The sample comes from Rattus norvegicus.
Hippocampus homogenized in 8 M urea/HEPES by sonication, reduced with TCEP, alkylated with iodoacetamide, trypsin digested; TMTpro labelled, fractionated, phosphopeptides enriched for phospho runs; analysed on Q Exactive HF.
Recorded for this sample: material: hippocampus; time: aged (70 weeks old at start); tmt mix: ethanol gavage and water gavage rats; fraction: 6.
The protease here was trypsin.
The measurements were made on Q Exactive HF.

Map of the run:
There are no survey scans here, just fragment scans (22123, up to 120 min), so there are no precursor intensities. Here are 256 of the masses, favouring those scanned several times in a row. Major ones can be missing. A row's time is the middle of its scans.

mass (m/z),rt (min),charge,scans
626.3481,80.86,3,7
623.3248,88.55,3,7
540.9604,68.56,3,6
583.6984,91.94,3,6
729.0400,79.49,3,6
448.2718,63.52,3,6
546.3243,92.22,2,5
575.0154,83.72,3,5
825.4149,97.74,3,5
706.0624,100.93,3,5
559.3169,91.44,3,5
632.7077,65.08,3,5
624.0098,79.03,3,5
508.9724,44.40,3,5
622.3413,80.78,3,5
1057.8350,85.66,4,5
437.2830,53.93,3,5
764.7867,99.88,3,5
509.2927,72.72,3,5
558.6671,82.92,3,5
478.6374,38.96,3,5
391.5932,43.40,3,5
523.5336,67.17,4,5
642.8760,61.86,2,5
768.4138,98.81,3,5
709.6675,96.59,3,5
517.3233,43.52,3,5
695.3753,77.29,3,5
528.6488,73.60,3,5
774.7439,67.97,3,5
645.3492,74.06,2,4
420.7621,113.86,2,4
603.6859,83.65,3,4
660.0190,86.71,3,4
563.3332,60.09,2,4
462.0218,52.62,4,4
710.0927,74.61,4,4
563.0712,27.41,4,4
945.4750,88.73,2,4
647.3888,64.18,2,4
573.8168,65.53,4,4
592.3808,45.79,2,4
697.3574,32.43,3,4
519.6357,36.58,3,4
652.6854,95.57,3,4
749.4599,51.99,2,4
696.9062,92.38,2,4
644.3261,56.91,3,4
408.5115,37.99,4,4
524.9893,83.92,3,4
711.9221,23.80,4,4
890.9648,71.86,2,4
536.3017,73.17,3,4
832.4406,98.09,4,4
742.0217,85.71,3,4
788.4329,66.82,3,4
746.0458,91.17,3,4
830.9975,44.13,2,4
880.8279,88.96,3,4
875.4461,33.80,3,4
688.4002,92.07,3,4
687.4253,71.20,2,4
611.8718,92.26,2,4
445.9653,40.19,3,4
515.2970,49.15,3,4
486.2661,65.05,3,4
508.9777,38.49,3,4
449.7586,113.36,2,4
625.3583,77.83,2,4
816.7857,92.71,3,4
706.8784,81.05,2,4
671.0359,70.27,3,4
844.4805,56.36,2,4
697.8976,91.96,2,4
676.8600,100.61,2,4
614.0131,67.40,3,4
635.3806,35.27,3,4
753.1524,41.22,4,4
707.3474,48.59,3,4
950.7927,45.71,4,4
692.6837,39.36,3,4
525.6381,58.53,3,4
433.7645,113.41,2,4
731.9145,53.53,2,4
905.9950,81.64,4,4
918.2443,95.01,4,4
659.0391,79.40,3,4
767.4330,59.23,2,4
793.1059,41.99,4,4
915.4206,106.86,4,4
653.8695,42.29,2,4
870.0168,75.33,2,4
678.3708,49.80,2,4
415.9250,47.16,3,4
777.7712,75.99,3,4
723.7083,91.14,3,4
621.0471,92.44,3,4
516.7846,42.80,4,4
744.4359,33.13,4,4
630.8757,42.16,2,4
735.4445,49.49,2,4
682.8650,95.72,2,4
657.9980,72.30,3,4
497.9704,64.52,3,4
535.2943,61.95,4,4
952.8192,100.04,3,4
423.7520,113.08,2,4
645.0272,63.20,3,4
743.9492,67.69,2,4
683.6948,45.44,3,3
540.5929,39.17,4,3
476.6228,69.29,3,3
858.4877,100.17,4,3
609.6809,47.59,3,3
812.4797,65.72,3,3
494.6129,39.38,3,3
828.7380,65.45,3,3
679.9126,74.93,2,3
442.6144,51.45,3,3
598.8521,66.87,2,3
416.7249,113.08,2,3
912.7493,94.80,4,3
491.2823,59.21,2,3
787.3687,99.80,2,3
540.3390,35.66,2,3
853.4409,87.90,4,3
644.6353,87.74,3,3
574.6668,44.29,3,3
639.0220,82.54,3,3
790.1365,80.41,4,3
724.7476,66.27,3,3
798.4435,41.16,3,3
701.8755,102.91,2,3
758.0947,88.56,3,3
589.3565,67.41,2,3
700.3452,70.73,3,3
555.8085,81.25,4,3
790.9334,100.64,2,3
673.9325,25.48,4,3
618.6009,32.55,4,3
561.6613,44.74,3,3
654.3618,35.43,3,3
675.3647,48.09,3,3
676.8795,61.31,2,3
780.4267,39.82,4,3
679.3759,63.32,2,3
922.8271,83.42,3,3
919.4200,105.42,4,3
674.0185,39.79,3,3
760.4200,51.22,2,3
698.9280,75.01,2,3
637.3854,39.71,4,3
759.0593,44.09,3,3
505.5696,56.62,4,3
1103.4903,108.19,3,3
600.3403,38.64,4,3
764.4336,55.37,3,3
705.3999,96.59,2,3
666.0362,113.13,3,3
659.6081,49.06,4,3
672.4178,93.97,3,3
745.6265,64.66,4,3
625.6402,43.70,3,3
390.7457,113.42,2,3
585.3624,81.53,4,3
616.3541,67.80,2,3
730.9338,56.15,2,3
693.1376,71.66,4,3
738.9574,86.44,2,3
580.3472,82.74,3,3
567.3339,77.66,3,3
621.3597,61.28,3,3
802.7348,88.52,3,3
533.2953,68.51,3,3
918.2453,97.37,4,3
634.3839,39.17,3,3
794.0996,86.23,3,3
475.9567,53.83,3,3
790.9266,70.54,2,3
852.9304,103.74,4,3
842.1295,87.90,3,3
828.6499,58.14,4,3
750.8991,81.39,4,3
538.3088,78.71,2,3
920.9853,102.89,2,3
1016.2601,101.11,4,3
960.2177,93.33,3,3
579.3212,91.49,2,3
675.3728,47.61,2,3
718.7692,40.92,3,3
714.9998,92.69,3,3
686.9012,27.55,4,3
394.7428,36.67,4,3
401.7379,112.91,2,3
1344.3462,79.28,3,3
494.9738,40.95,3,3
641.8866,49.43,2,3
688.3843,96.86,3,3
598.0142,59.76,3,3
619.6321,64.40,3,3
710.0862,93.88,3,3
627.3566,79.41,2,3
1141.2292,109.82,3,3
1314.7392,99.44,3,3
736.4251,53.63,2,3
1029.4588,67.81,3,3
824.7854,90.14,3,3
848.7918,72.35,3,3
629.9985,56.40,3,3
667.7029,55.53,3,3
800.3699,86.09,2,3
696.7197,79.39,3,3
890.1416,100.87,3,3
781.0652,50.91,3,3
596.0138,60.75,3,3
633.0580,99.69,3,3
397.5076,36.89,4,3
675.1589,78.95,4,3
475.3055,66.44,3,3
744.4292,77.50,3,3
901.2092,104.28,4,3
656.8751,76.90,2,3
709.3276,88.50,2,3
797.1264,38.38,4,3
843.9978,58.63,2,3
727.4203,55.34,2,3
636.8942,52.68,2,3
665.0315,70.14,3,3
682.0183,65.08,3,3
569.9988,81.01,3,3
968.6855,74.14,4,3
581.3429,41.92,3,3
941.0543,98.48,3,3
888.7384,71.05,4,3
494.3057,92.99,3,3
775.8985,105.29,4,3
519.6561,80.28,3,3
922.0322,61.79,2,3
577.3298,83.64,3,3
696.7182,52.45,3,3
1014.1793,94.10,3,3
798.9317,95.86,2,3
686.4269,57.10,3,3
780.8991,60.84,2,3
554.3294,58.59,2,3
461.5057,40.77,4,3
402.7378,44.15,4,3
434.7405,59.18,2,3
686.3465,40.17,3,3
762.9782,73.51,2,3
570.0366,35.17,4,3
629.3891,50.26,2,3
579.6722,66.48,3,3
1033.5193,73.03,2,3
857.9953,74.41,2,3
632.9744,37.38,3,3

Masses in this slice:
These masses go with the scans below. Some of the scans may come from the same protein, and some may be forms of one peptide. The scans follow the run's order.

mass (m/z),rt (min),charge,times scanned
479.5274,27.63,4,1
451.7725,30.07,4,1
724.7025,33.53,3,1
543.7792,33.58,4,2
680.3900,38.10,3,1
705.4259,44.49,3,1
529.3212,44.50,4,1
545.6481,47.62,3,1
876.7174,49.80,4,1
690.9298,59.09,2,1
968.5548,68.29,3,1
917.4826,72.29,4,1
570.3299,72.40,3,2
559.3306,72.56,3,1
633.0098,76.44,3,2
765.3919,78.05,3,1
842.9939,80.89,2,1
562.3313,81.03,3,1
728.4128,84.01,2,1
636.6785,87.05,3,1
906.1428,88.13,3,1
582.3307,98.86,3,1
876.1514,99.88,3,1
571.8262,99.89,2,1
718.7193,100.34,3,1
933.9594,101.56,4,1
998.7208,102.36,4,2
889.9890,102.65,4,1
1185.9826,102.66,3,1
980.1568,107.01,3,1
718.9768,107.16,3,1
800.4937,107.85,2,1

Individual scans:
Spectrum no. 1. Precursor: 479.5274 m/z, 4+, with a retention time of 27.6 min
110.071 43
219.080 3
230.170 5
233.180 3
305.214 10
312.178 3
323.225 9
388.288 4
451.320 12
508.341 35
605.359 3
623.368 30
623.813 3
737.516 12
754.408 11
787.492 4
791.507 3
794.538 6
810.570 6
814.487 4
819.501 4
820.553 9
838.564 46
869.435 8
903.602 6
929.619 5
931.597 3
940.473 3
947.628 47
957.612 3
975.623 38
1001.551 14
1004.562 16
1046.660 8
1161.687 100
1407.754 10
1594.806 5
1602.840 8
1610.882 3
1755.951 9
Assigned peaks:
110.071	H immonium
305.214	whole tag
451.320	y1
508.341	y2
605.359	y3-H2O
623.368	y3
737.516	b1
754.408	y4
810.570	a2
820.553	b2-H2O
838.564	b2
869.435	y5
940.473	y6
947.628	a3
957.612	b3-H2O
975.623	b3
1046.660	b4
1161.687	b5
1407.754	b7
Match: (tmtpro)-K(tmtpro)THADMDGK(tmtpro) (99%)
Source protein: Pleckstrin and Sec7 domain containing 2 (Psd2, A0ABK0L6K1)

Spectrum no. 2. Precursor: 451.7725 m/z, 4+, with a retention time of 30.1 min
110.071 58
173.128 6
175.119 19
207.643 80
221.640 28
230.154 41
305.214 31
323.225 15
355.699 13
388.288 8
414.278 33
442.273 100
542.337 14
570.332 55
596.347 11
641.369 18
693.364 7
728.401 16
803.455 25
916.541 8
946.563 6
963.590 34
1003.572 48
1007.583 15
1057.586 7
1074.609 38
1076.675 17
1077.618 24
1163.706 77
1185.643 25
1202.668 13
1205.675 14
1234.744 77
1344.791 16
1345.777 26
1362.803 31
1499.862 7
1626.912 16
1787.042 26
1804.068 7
Assigned peaks:
110.071	H immonium
175.119	y1
221.640	b1^2
305.214	whole tag
355.699	b4-H2O^2
414.278	a1
442.273	b1
542.337	a2
570.332	b2
641.369	b3
728.401	b4
946.563	y5-NH3
963.590	y5
1076.675	y6
1163.706	y7
1234.744	y8
1344.791	y9-H2O
1345.777	y9-NH3
1362.803	y9
1804.068	parent
Match: (tmtpro)-HQASINELK(tmtpro)R (99%)
Source protein: Band 4.1-like protein 1 (Epb41l1, Q9WTP0)

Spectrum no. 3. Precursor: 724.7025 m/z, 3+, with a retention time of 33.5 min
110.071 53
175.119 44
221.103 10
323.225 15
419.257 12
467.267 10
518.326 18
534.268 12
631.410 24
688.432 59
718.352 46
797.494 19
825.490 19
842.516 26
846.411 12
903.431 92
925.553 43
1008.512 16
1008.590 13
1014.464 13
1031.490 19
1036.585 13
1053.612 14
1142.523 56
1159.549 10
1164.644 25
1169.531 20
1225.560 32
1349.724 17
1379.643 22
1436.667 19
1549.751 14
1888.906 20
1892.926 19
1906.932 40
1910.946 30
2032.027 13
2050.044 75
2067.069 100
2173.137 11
Assigned peaks:
110.071	H immonium
175.119	y1
419.257	b1
518.326	b2
534.268	y4
631.410	b3
688.432	b4
797.494	a5
825.490	b5
846.411	y7
903.431	y8
Match: (tmtpro)-NVLGHMQQGGNPTPFDR (80%); or (tmtpro)-NVLGHMQGQGNPTPFDR (20%)
Source protein: ATP-dependent 6-phosphofructokinase, muscle type (Pfkm, P47858), if the peptide is right

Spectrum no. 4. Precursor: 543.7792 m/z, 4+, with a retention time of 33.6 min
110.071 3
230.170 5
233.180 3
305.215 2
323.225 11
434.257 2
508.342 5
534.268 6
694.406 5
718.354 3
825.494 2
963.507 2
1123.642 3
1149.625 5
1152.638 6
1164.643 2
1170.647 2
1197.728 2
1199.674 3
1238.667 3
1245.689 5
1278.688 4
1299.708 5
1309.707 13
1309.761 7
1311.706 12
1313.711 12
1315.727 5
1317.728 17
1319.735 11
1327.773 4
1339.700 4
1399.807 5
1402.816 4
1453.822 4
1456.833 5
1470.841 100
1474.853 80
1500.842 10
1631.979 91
Assigned peaks:
110.071	H immonium
305.215	whole tag
534.268	y4
825.494	b5
Match: (tmtpro)-NVLGHMQQGGNPTPFDR (60%)
Source protein: ATP-dependent 6-phosphofructokinase, muscle type (Pfkm, P47858), if the peptide is right

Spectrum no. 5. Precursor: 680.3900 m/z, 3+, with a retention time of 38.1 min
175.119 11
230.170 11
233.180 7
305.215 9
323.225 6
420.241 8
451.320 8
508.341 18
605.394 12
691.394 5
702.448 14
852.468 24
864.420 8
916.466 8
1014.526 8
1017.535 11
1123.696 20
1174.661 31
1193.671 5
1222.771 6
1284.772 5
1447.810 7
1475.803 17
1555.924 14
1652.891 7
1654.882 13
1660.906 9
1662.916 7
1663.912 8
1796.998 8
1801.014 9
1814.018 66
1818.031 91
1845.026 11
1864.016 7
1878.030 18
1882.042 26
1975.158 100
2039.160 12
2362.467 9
Assigned peaks:
175.119	y1
305.215	whole tag
420.241	b1
691.394	b4
852.468	y9-CH4SO
916.466	y9
1123.696	b5
1284.772	y10-CH4SO
1555.924	y13-CH4SO
1662.916	b11-H2O
1663.912	b11-H2O isotope
2039.160	parent
Match: (tmtpro)-DTGIK(tmtpro)PANGM(ox)AAIR (90%)
Source protein: Solute carrier family 15 member 2 (Slc15a2, Q63424)

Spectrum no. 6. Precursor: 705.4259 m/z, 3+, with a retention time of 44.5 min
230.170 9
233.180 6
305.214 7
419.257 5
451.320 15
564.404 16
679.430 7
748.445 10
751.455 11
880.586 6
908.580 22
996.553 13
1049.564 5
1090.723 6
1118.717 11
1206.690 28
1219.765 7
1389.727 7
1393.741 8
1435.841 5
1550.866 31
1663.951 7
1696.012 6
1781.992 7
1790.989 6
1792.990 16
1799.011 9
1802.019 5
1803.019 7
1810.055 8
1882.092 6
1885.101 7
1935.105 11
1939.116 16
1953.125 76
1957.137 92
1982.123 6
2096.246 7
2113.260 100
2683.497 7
Assigned peaks:
305.214	whole tag
419.257	b1
451.320	y1
564.404	y2
679.430	y3
880.586	a3
908.580	b3
996.553	y6
1090.723	a5
1118.717	b5
1206.690	y8
1219.765	b6
1435.841	b8
1550.866	b9
1663.951	b10
1696.012	y10
Match: (tmtpro)-NGK(tmtpro)PITSEDIK(tmtpro) (99%)
Source protein: ATP-dependent 6-phosphofructokinase, muscle type (Pfkm, P47858)

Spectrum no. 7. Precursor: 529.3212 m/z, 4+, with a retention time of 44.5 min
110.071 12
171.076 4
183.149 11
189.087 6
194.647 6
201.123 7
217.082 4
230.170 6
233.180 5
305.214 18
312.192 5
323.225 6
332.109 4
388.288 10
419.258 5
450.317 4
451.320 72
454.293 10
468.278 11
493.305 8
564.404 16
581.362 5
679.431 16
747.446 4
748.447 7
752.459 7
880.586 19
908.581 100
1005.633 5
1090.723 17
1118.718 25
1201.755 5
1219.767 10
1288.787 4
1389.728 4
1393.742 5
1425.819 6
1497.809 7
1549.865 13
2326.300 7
Same neutral mass as scan 6, in a different charge state and at about the same time. The peaks in common include scan 6's b1, b3, b5, b6, y1, y2 and y3.
Assigned peaks:
171.076	int TS-H2O
189.087	int TS
217.082	int SE
305.214	whole tag
312.192	int PIT
332.109	int SED
419.258	b1
451.320	y1
564.404	y2
679.431	y3
880.586	a3
908.581	b3
1005.633	b4
1090.723	a5
1118.718	b5
1201.755	b6-H2O
1219.767	b6
1288.787	b7-H2O
Match: (tmtpro)-NGK(tmtpro)PITSEDIK(tmtpro) (99%)
Source protein: ATP-dependent 6-phosphofructokinase, muscle type (Pfkm, P47858)

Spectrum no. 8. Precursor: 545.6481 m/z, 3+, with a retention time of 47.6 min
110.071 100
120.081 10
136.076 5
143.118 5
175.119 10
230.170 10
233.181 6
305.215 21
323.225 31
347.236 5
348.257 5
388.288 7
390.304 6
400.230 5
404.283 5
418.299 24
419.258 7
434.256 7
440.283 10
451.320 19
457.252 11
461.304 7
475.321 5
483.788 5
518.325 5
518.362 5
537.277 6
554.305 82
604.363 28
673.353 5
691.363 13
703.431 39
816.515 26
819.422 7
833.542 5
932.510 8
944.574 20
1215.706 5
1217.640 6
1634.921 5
Assigned peaks:
110.071	H immonium
175.119	y1
305.215	whole tag
390.304	a1
400.230	y4
418.299	b1
457.252	y5
475.321	b2
537.277	y6-NH3
554.305	y6
604.363	b3
691.363	y7
703.431	b4
816.515	b5
819.422	y8
932.510	y9
944.574	b6
1217.640	y12
1634.921	parent
Match: (tmtpro)-LGEVLQHPGPAGR (99%)
Source protein: RCG35099, isoform CRA_a (rCG_35099, A6HGF7)

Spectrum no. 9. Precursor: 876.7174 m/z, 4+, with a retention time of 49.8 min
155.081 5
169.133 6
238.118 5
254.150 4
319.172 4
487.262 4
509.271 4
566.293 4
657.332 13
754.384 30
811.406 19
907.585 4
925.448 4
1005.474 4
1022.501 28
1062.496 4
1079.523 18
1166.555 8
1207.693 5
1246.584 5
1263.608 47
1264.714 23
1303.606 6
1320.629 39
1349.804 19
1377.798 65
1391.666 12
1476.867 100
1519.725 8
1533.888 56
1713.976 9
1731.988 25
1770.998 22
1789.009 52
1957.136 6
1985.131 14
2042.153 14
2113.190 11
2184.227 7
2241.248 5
Assigned peaks:
155.081	int GP
254.150	int VGP
319.172	y3
487.262	y5
509.271	int PTGPVG
657.332	y7
754.384	y8
811.406	y9
907.585	b3
925.448	y10
1005.474	y11-NH3
1022.501	y11
1062.496	y12-NH3
1079.523	y12
1166.555	y13
1207.693	b6
1246.584	y14-NH3
1263.608	y14
1264.714	b7
1303.606	y15-NH3
1320.629	y15
1349.804	a8
1377.798	b8
1391.666	y16
1476.867	b9
1519.725	y18
1533.888	b10
1713.976	b12-H2O
1731.988	b12
1770.998	b13-H2O
1789.009	b13
1957.136	a15
1985.131	b15
2042.153	b16
2113.190	b17
2184.227	b18
2241.248	b19
Match: (tmtpro)-GP(ox)K(tmtpro)GENGIVGPTGPVGAAGPSGPNGPP(ox)GPAGSR (70%)
Source protein: Collagen alpha-2(I) chain (Col1a2, P02466), if the peptide is right

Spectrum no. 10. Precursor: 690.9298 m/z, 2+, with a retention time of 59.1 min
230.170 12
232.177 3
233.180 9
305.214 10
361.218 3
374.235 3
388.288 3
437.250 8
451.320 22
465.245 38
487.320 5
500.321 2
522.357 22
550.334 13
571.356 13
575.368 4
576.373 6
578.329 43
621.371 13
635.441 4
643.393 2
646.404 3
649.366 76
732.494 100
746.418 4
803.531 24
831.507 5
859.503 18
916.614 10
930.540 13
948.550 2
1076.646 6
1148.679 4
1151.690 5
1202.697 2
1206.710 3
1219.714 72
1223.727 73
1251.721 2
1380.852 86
Assigned peaks:
305.214	whole tag
437.250	a1
451.320	y1
465.245	b1
550.334	a2
578.329	b2
621.371	a3
649.366	b3
732.494	y4
803.531	y5
916.614	y6
930.540	b6
1380.852	parent
Match: (tmtpro)-C(cam)LAALPK(tmtpro) (75%)
Source protein: Supervillin (Svil, A0A8I6GFU3), if the peptide is right

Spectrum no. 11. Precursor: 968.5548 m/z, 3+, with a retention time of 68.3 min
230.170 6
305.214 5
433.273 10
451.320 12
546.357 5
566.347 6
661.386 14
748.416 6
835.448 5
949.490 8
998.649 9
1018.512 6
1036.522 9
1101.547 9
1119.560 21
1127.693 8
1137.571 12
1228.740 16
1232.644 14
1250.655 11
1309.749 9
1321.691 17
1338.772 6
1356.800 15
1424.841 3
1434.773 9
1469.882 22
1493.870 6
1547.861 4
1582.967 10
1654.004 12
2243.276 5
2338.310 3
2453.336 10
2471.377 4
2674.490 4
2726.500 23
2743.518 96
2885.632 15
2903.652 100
Assigned peaks:
305.214	whole tag
433.273	b1
451.320	y1
546.357	b2
566.347	y2
661.386	b3
748.416	b4
835.448	b5
949.490	b6
998.649	y3
1018.512	b7-H2O
1036.522	b7
1119.560	b8-H2O
1127.693	y4
1137.571	b8
1228.740	y5
1232.644	b9-H2O
1250.655	b9
1321.691	b10
1356.800	y6
1434.773	b11
1469.882	y7
1547.861	b12
1582.967	y8
1654.004	y9
2243.276	y15
2338.310	b16
2453.336	b17
2471.377	y17
2903.652	parent
Match: (tmtpro)-QLDSSNSTIAILQTEK(tmtpro)DK(tmtpro) (99%)
Source protein: General vesicular transport factor p115 (Uso1, P41542)

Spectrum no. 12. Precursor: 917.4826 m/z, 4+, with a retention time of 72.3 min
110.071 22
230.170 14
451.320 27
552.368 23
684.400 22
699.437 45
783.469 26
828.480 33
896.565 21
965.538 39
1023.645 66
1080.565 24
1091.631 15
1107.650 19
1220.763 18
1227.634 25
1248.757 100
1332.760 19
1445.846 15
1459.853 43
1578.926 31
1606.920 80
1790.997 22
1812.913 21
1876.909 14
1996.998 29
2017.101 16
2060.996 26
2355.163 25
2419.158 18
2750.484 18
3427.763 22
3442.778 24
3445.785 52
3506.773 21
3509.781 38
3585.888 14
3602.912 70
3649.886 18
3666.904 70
Assigned peaks:
110.071	H immonium
451.320	y1
552.368	y2
699.437	y3
828.480	y4
965.538	y5
1023.645	b4
1080.565	y6
1220.763	a6
1227.634	y7
1248.757	b6
1459.853	b8
1578.926	a9
1606.920	b9
1790.997	b11
1812.913	y12-CH4SO
1876.909	y12
1996.998	y14-CH4SO
2017.101	b13
2060.996	y14
2355.163	y17-CH4SO
2419.158	y17
3666.904	parent
Match: (tmtpro)-ASQK(tmtpro)PQPNFPSPEYM(ox)IFDHEFTK(tmtpro) (99%)
Source protein: General vesicular transport factor p115 (Uso1, P41542)

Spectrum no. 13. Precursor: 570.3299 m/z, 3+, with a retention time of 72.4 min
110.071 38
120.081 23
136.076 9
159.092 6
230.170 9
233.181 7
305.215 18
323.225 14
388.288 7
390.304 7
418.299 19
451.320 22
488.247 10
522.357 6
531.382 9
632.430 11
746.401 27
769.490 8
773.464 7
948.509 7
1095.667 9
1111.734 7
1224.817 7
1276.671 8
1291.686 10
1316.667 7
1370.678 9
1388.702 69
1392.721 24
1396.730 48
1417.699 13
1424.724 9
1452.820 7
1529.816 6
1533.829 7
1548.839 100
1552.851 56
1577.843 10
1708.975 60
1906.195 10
Assigned peaks:
120.081	F immonium
305.215	whole tag
390.304	a1
418.299	b1
451.320	y1
522.357	y2
531.382	b2
632.430	b3
948.509	y6
1291.686	y9
1708.975	parent
Match: (tmtpro)-IITEGFEAAK(tmtpro) plus a sodium ion in place of a proton (+21.982 Da), site not determined (75%)
Source protein: T-complex protein 1 subunit zeta (Cct6a, F7ELS2), if the peptide is right

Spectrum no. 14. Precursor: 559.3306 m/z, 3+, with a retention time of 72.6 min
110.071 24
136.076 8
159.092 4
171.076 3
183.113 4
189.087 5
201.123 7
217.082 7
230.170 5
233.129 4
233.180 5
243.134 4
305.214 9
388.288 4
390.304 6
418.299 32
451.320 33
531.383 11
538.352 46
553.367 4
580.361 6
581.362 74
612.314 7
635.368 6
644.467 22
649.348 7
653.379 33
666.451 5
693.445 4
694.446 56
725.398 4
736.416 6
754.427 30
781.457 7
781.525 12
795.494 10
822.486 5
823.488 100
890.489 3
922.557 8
Assigned peaks:
136.076	Y immonium
183.113	int VT-H2O
189.087	int TD-CO
201.123	int VT
217.082	int TD
243.134	int LE
305.214	whole tag
390.304	a1
418.299	b1
451.320	y1
538.352	y2
553.367	a2
581.362	b2
635.368	y3-H2O
653.379	y3
666.451	a3
694.446	b3
736.416	y4-H2O
754.427	y4
795.494	a4
823.488	b4
922.557	b5
Match: (tmtpro)-LYLEVTDSK(tmtpro) (99%)
Source protein: General vesicular transport factor p115 (Uso1, P41542)

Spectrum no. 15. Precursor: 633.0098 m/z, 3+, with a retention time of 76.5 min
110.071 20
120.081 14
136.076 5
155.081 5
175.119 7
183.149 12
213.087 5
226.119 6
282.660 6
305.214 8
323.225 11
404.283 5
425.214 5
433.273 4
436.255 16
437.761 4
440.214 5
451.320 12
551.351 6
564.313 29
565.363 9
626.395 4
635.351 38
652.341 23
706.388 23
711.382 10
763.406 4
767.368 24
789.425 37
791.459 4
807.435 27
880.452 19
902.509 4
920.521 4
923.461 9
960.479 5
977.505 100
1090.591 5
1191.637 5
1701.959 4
Assigned peaks:
136.076	Y immonium
175.119	y1
305.214	whole tag
425.214	y3
436.255	b1
440.214	int PLDN
564.313	b2
635.351	b3
652.341	y5
706.388	b4
767.368	y6
789.425	b5-H2O
807.435	b5
880.452	y7
902.509	b6-H2O
920.521	b6
960.479	y8-NH3
977.505	y8
1090.591	y9
1191.637	y10
Match: (tmtpro)-MQAATLPLDNISYR (99%)
Source protein: Inward rectifier potassium channel 4 (Kcnj4, P52190)

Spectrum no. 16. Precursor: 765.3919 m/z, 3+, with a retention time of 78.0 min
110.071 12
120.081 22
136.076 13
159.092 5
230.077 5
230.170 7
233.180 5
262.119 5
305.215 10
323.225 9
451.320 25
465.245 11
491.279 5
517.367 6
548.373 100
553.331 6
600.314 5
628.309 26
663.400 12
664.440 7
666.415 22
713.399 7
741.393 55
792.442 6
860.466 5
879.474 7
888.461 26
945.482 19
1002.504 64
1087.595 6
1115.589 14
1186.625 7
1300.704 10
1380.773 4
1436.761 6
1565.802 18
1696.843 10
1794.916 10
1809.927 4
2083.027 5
Assigned peaks:
120.081	F immonium
136.076	Y immonium
230.077	int ND
262.119	int FGG
305.215	whole tag
451.320	y1
465.245	b1
548.373	y2
600.314	a2
628.309	b2
663.400	y3
713.399	a3
741.393	b3
792.442	y4
860.466	a4
879.474	y5
888.461	b4
945.482	b5
1002.504	b6
1087.595	a7
1115.589	b7
1186.625	b8
Match: (tmtpro)-C(cam)YLFGGLANDSEDPK(tmtpro) (99%)
Source protein: Host cell factor 1 (Hcfc1, D3ZN95)

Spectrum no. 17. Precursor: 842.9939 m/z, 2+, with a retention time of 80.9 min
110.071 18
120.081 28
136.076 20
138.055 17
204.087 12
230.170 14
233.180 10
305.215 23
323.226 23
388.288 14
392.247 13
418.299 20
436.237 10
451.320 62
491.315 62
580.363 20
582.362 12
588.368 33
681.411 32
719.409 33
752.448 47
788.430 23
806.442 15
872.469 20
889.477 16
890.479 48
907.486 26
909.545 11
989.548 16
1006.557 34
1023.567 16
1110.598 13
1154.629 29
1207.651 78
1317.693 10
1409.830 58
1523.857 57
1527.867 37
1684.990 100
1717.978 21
Assigned peaks:
305.215	whole tag
418.299	b1
451.320	y1
1684.990	parent
Match: (tmtpro)-IVC(cam)DLIESK(tmtpro) (55%)
Source protein: Unconventional myosin-Ie (Myo1e, Q63356), if the peptide is right
Likely interfering peptide: (tmtpro)-SVPMSTVFYPSDGVATEK(tmtpro), 3+, precursor 841.78. Ions: b2 491.315, y2 580.363, b3 588.368, y3 681.411, b4 719.409, y4 752.448, b5 806.442, b6 907.486, b7 1006.557, y7 1023.567, y8 1110.598, y9 1207.651

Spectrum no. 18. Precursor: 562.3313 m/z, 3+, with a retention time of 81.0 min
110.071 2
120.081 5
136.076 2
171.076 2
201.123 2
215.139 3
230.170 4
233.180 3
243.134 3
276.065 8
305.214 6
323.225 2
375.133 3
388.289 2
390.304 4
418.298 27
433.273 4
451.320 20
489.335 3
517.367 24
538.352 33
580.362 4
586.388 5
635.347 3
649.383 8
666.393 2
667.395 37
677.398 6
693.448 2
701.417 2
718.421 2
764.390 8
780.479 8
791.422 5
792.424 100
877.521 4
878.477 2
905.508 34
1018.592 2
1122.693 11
Assigned peaks:
215.139	int IE-CO
243.134	int IE
276.065	int C(cam)D
305.214	whole tag
375.133	int VC(cam)D
390.304	a1
418.298	b1
451.320	y1
517.367	b2
538.352	y2
649.383	y3-H2O
667.395	y3
677.398	b3
780.479	y4
792.424	b4
905.508	b5
1018.592	b6
Match: (tmtpro)-IVC(cam)DLIESK(tmtpro) (99%)
Source protein: Unconventional myosin-Ie (Myo1e, Q63356)

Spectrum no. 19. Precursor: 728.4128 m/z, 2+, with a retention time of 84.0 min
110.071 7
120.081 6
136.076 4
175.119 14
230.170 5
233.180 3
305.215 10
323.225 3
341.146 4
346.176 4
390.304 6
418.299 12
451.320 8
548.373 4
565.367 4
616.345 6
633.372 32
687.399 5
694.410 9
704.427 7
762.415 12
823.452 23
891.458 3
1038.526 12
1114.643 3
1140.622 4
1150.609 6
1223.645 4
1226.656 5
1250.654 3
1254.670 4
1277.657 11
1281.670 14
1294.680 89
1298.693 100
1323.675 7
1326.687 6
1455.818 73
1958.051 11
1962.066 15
Assigned peaks:
120.081	F immonium
175.119	y1
305.215	whole tag
346.176	int PFT
390.304	a1
418.299	b1
565.367	b2
616.345	y5-NH3
633.372	y5
694.410	b3
762.415	y6
823.452	b4
891.458	y7
1038.526	y8
1150.609	b7-H2O
1455.818	parent
Match: (tmtpro)-IFEEPFTIR (99%)
Source protein: ATP-dependent 6-phosphofructokinase, muscle type (Pfkm, P47858)

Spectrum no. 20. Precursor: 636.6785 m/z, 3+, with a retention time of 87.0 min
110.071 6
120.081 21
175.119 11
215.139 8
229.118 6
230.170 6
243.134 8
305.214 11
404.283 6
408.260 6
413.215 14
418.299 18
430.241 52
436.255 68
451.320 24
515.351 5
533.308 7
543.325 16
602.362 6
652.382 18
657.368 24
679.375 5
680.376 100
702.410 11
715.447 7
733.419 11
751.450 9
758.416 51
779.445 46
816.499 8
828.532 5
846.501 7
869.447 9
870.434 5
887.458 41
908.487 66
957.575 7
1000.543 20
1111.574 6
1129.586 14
Assigned peaks:
120.081	F immonium
175.119	y1
215.139	int EL-CO
229.118	int VE
243.134	int EL
305.214	whole tag
408.260	a1
413.215	y4-NH3
430.241	y4
436.255	b1
533.308	b2
543.325	y5
652.382	a3
657.368	y6
680.376	b3
751.450	a4
758.416	y7
779.445	b4
869.447	y8-H2O
870.434	y8-NH3
887.458	y8
908.487	b5
1000.543	y9
1111.574	y10-H2O
1129.586	y10
Match: (tmtpro)-MPFVELETNLPASR (99%)
Source protein: D-dopachrome decarboxylase (Ddt, P80254)

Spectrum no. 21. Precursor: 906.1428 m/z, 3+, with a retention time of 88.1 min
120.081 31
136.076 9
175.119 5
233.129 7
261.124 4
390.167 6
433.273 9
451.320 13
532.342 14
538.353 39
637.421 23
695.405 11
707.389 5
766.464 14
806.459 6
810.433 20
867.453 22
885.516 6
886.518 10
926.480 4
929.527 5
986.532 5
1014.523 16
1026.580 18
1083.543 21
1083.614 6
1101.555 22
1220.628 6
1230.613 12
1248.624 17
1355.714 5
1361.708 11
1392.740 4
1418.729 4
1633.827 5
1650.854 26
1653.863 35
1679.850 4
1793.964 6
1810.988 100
Assigned peaks:
120.081	F immonium
136.076	Y immonium
233.129	int PY-CO
261.124	int PY
390.167	int PYE
433.273	b1
451.320	y1
532.342	b2
538.353	y2
637.421	y3
695.405	b3
766.464	y4
810.433	b4
867.453	b5
929.527	y5
986.532	a6
1014.523	b6
1026.580	y6
1083.543	b7-H2O
1101.555	b7
1220.628	a8
1230.613	b8-H2O
1248.624	b8
1355.714	y10
1361.708	b9
1418.729	b10
1633.827	b12
Match: (tmtpro)-QVYDGFSFIGNTGPYEVSK(tmtpro) (99%)
Source protein: Translin-associated protein X (Tsnax, Q9JHB5)

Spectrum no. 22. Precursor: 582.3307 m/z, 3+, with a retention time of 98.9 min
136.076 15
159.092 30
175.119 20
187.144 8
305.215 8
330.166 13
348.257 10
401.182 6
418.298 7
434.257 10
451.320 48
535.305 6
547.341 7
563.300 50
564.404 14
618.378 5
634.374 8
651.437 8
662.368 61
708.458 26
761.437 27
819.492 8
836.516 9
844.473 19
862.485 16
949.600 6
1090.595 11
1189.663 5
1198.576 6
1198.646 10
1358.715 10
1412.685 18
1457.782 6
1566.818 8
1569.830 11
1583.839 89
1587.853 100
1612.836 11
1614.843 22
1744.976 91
Assigned peaks:
136.076	Y immonium
175.119	y1
305.215	whole tag
418.298	b1
547.341	b2
1198.646	y10
1358.715	b9
1457.782	b10
1744.976	parent
Match: (tmtpro)-LELLAAYEEVIR with a sodium ion in place of a proton (+21.982 Da); the site is not settled (30%); or (tmtpro)-LELEVAGNFRHR (15%)
Source protein: Drebrin (Dbn1, Q07266), if the peptide is right

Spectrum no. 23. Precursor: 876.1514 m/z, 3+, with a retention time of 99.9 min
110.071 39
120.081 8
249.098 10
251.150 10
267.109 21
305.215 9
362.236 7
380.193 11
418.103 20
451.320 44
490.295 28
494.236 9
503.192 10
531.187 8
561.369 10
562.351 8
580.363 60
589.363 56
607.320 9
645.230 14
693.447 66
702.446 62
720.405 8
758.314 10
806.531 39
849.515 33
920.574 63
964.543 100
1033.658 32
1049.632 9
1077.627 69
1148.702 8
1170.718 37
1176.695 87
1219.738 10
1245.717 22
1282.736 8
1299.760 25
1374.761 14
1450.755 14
Assigned peaks:
110.071	H immonium
120.081	F immonium
249.098	int EH-H2O
251.150	int HL
267.109	int EH
305.215	whole tag
362.236	b1
380.193	int EHL
418.103	int C(triox)EH
451.320	y1
490.295	b2
494.236	int EHLN
531.187	int C(triox)EHL
561.369	a3
562.351	y2-H2O
580.363	y2
589.363	b3
693.447	y3
702.446	b4
806.531	y4
849.515	b5
920.574	y5
964.543	b6
1033.658	y6
1049.632	a7
1077.627	b7
1148.702	a8
1170.718	y7
1176.695	b8
1282.736	y8-NH3
1299.760	y8
1450.755	y9
Match: (tmtpro)-GQVLFDLVC(triox)EHLNLLEK(tmtpro) (90%)
Source protein: Band 4.1-like protein 1 (Epb41l1, Q9WTP0)

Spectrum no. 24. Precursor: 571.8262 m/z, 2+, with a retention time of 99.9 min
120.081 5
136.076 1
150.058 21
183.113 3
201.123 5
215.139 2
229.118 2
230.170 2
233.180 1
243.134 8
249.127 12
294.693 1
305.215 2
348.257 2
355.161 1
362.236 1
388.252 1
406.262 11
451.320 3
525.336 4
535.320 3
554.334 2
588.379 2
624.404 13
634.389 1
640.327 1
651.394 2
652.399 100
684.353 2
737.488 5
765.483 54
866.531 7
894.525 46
Assigned peaks:
120.081	F immonium
150.058	y1
201.123	int EV-CO
215.139	int LE-CO
229.118	int EV
243.134	int LE
249.127	y2
305.215	whole tag
406.262	b1
525.336	a2
535.320	b2-H2O
624.404	a3
634.389	b3-H2O
652.399	b3
737.488	a4
765.483	b4
866.531	a5
894.525	b5
Match: (tmtpro)-TFVLEVM (98%)
Source protein: ATP-dependent 6-phosphofructokinase, muscle type (Pfkm, P47858) (or a close relative)

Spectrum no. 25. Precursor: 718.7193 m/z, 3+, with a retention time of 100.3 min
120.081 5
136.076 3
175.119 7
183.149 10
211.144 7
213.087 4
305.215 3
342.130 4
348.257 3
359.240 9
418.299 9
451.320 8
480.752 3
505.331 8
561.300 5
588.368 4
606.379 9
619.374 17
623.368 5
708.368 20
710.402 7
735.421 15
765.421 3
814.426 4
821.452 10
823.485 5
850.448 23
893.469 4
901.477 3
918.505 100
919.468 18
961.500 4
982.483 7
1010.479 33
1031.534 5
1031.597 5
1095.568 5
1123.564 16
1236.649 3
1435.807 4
Assigned peaks:
120.081	F immonium
175.119	y1
183.149	int IP-CO
211.144	int IP
305.215	whole tag
359.240	y3
418.299	b1
505.331	b2
561.300	y5
588.368	b3-H2O
606.379	b3
708.368	y6
735.421	b4
821.452	y7
850.448	b5
901.477	y8-NH3
918.505	y8
982.483	a6
1010.479	b6
1031.597	y9
1095.568	a7
1123.564	b7
1236.649	b8
Match: (tmtpro)-LSTEDC(cam)LIPLFSDALR (99%)
Source protein: Serine/threonine-protein kinase SMG1 (Smg1, A0A8I6GK52)

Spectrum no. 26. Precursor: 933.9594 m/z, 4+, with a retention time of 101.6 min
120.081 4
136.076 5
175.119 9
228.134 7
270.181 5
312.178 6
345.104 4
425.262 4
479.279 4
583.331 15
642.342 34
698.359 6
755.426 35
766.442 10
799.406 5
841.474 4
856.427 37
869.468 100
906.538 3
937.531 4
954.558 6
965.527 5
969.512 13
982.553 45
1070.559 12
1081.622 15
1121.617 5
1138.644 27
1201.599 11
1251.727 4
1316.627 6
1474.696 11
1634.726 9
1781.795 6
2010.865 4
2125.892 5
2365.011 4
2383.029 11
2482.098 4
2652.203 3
Assigned peaks:
120.081	F immonium
136.076	Y immonium
175.119	y1
228.134	int LN
270.181	int IVG
312.178	y2
345.104	int DND
425.262	y3
479.279	b2
583.331	y5
642.342	b3
698.359	y6
755.426	b4
799.406	y7
841.474	a5
856.427	y8
869.468	b5
954.558	a6
965.527	b6-NH3
969.512	y9
982.553	b6
1070.559	y10
1081.622	b7
1121.617	b8-NH3
1138.644	b8
1201.599	y11
1251.727	b9
1316.627	y12
1474.696	y14
1634.726	y15
1781.795	y16
2010.865	y18
2125.892	y19
2365.011	y22-H2O
2383.029	y22
2482.098	y23
2652.203	y25
Match: (tmtpro)-SSYLNIVGLVGSIDNDFC(cam)GTDMTIGTDSALHR (99%)
Source protein: a variant or close relative of ATP-dependent 6-phosphofructokinase, muscle type (Pfkm, P47858)

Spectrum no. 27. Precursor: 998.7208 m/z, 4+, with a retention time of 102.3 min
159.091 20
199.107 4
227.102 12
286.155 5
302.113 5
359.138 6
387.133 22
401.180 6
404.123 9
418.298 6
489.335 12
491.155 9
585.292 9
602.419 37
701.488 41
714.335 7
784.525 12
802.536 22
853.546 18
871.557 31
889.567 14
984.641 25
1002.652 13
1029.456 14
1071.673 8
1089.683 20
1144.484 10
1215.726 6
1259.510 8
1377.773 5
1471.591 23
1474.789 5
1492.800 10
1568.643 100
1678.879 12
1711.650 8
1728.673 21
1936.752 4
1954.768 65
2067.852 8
Assigned peaks:
159.091	W immonium
199.107	int PE-CO
227.102	int PE
286.155	int WV
302.113	int DW
387.133	int PEC(cam)
401.180	int DWV
404.123	int C(cam)GAD
418.298	b1
489.335	b2
585.292	y4
602.419	b3
701.488	b4
714.335	y5
784.525	b5-H2O
802.536	b5
871.557	b6-H2O
889.567	b6
984.641	b7-H2O
1002.652	b7
1029.456	y7
1071.673	b8-H2O
1089.683	b8
1144.484	y8
1259.510	y9
1377.773	b11
1471.591	y11
1474.789	b12-H2O
1492.800	b12
1568.643	y12
1678.879	b13
1711.650	y13-NH3
1728.673	y13
1936.752	y15-H2O
1954.768	y15
2067.852	y16
Match: (tmtpro)-LALVTSLSC(cam)GADWVFIPEC(cam)PPDDDWEEHLC(cam)R (99%)
Source protein: ATP-dependent 6-phosphofructokinase, muscle type (Pfkm, P47858)

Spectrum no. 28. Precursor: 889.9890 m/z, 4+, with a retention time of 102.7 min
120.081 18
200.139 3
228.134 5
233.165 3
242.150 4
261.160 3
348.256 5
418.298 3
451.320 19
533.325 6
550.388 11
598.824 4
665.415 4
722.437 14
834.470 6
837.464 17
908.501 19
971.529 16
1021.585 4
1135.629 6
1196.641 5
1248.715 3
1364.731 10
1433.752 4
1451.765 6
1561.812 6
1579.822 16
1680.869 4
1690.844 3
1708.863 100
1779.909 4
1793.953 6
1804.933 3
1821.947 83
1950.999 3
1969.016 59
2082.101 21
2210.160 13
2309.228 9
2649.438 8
Assigned peaks:
120.081	F immonium
200.139	int QV-CO
228.134	int QV
233.165	int IF-CO
242.150	int LQ
261.160	int IF
418.298	b1
451.320	y1
533.325	b2
550.388	y2
598.824	b8^2
665.415	y3
722.437	y4
834.470	b5
837.464	y5
908.501	y6
971.529	b6
1021.585	y7
1135.629	y8
1196.641	b8
1248.715	y9
1364.731	b10
1433.752	b11-H2O
1451.765	b11
1561.812	b12-H2O
1579.822	b12
1680.869	a13
1690.844	b13-H2O
1708.863	b13
1793.953	a14
1804.933	b14-NH3
1821.947	b14
1950.999	b15-H2O
1969.016	b15
2082.101	b16
2210.160	b17
2309.228	b18
2649.438	b21
Match: (tmtpro)-IN(deam)GMIHPQPASQEIFLQVLNLADGDVK(tmtpro) (99%)
Source protein: Solute carrier family 15 member 2 (Slc15a2, Q63424)

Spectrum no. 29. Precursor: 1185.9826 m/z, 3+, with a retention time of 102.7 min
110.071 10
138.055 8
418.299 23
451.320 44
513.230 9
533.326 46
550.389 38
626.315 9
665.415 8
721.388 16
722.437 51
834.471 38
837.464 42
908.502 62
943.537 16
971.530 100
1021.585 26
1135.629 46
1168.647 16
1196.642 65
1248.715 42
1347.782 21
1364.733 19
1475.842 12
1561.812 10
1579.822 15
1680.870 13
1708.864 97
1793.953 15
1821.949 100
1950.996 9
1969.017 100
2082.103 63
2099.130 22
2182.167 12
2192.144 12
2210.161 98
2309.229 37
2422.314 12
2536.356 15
Against scan 28, the neutral mass is about 1.00 Da lighter. Shared peaks include that scan's y2, y3, y4, y5, y6, y7, y8 and y9.
Assigned peaks:
110.071	H immonium
418.299	b1
451.320	y1
513.230	int PASQE
550.389	y2
626.315	int PASQEI
665.415	y3
722.437	y4
837.464	y5
908.502	y6
1021.585	y7
1135.629	y8
1248.715	y9
1347.782	y10
1475.842	y11
1561.812	b12-NH3
1950.996	b15-NH3
2192.144	b17-NH3
Match: (tmtpro)-INGMIHPQPASQEIFLQVLNLADGDVK(tmtpro) (90%)
Source protein: Solute carrier family 15 member 2 (Slc15a2, Q63424)

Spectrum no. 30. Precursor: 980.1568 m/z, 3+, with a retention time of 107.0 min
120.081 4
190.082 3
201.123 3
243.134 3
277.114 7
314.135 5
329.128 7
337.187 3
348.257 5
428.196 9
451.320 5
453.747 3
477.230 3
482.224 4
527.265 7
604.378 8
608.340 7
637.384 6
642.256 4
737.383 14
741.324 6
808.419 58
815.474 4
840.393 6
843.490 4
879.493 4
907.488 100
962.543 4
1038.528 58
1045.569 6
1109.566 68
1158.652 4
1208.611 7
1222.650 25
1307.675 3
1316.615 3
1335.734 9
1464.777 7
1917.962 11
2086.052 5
Assigned peaks:
190.082	y2
201.123	int SL
243.134	int LE
277.114	y3
314.135	int TPD
329.128	int PAC(cam)
428.196	int PAC(cam)V
477.230	y5
482.224	int PDTPA
527.265	int PAC(cam)VV
608.340	b3
642.256	int PDTPAC(cam)
737.383	b4
808.419	b5
843.490	b6-CH4SO
879.493	a6
907.488	b6
1038.528	b7
1045.569	b8-CH4SO
1109.566	b8
1158.652	b9-CH4SO
1222.650	b9
1316.615	y13
1335.734	b10
1464.777	b11
1917.962	b16-H2O
2086.052	b18-H2O
Match: (tmtpro)-M(ox)GVEAVMALLEGTPDTPAC(cam)VVSLSGN (99%)
Source protein: ATP-dependent 6-phosphofructokinase, muscle type (Pfkm, P47858)

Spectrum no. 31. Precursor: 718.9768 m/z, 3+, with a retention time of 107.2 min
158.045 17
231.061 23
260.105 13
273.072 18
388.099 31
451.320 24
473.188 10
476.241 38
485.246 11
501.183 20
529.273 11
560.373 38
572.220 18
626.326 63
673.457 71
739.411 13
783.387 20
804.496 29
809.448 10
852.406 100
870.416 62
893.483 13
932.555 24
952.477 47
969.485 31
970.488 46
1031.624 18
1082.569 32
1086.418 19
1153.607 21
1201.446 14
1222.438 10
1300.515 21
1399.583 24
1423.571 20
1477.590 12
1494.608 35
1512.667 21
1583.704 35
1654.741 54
Assigned peaks: nothing assigned
Match: no peptide assigned

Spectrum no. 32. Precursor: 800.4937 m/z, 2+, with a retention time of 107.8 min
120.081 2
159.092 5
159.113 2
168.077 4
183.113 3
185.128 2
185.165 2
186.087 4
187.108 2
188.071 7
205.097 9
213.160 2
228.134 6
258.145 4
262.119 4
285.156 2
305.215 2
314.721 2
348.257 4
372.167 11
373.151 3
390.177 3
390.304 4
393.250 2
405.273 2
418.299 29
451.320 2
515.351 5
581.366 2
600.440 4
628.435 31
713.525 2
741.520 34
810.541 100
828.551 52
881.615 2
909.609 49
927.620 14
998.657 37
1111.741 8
Assigned peaks: nothing assigned
Match: unknown

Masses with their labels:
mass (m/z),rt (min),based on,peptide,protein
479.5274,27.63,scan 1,(tmtpro)-K(tmtpro)THADMDGK(tmtpro),Psd2
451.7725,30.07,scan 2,(tmtpro)-HQASINELK(tmtpro)R,Epb41l1
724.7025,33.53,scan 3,(tmtpro)-NVLGHMQQGGNPTPFDR (uncertain),"Pfkm, if the peptide is right"
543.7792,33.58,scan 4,(tmtpro)-NVLGHMQQGGNPTPFDR (uncertain),"Pfkm, if the peptide is right"
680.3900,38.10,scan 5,(tmtpro)-DTGIK(tmtpro)PANGM(ox)AAIR,Slc15a2
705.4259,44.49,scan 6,(tmtpro)-NGK(tmtpro)PITSEDIK(tmtpro),Pfkm
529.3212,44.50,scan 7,(tmtpro)-NGK(tmtpro)PITSEDIK(tmtpro),Pfkm
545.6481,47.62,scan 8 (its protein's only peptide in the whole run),(tmtpro)-LGEVLQHPGPAGR,"RCG35099, isoform CRA_a (A6HGF7) (rests on one peptide)"
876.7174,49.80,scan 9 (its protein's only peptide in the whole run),(tmtpro)-GP(ox)K(tmtpro)GENGIVGPTGPVGAAGPSGPNGPP(ox)GPAGSR (uncertain),"Col1a2, if the peptide is right (rests on one peptide)"
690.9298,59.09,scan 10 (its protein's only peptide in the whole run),(tmtpro)-C(cam)LAALPK(tmtpro) (uncertain),"Svil, if the peptide is right (rests on one peptide)"
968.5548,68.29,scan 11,(tmtpro)-QLDSSNSTIAILQTEK(tmtpro)DK(tmtpro),Uso1
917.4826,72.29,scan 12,(tmtpro)-ASQK(tmtpro)PQPNFPSPEYM(ox)IFDHEFTK(tmtpro),Uso1
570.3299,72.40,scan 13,(tmtpro)-IITEGFEAAK(tmtpro) with a sodium ion in place of a proton (+21.982 Da) (unlocalised) (uncertain),"Cct6a, if the peptide is right"
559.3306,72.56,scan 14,(tmtpro)-LYLEVTDSK(tmtpro),Uso1
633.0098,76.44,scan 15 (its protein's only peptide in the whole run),(tmtpro)-MQAATLPLDNISYR,Kcnj4 (rests on one peptide)
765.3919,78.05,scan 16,(tmtpro)-C(cam)YLFGGLANDSEDPK(tmtpro),Hcfc1
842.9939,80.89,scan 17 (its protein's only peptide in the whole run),(tmtpro)-IVC(cam)DLIESK(tmtpro) (uncertain),"Myo1e, if the peptide is right (rests on one peptide)"
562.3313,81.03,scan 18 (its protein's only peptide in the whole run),(tmtpro)-IVC(cam)DLIESK(tmtpro),Myo1e (rests on one peptide)
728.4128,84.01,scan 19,(tmtpro)-IFEEPFTIR,Pfkm
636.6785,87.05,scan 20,(tmtpro)-MPFVELETNLPASR,Ddt
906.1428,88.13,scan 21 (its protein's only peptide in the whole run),(tmtpro)-QVYDGFSFIGNTGPYEVSK(tmtpro),Tsnax (rests on one peptide)
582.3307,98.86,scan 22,"(tmtpro)-LELLAAYEEVIR, carrying a sodium ion in place of a proton (+21.982 Da) at an undetermined site (only a guess)","Dbn1, if the peptide is right"
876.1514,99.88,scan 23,(tmtpro)-GQVLFDLVC(triox)EHLNLLEK(tmtpro),Epb41l1
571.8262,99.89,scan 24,(tmtpro)-TFVLEVM,Pfkm (or a close relative)
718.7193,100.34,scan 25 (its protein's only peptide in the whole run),(tmtpro)-LSTEDC(cam)LIPLFSDALR,Smg1 (rests on one peptide)
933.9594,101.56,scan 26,(tmtpro)-SSYLNIVGLVGSIDNDFC(cam)GTDMTIGTDSALHR,a variant or close relative of Pfkm
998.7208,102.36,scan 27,(tmtpro)-LALVTSLSC(cam)GADWVFIPEC(cam)PPDDDWEEHLC(cam)R,Pfkm
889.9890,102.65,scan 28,(tmtpro)-IN(deam)GMIHPQPASQEIFLQVLNLADGDVK(tmtpro),Slc15a2
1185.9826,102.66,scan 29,(tmtpro)-INGMIHPQPASQEIFLQVLNLADGDVK(tmtpro),Slc15a2
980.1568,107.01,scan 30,(tmtpro)-M(ox)GVEAVMALLEGTPDTPAC(cam)VVSLSGN,Pfkm
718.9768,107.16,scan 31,unknown,-
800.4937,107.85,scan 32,unknown,-

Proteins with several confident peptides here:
- Scans 2 and 23: 2 peptides of Band 4.1-like protein 1 (Epb41l1, Q9WTP0). These scans cover residues 119-135 and 507-516 of its 879 residues.
- Scans 5, 28 and 29: 2 peptides of Solute carrier family 15 member 2 (Slc15a2, Q63424). These scans cover residues 401-427 and 505-518 of its 729 residues.
- Scans 6, 7, 19, 24, 26, 27 and 30: 6 peptides of ATP-dependent 6-phosphofructokinase, muscle type (Pfkm, P47858) or of its close relatives. Scans 3 and 4 may belong here too.
- Scans 11, 12 and 14: 3 peptides of General vesicular transport factor p115 (Uso1, P41542). These scans cover residues 593-615 and 877-903 of its 959 residues.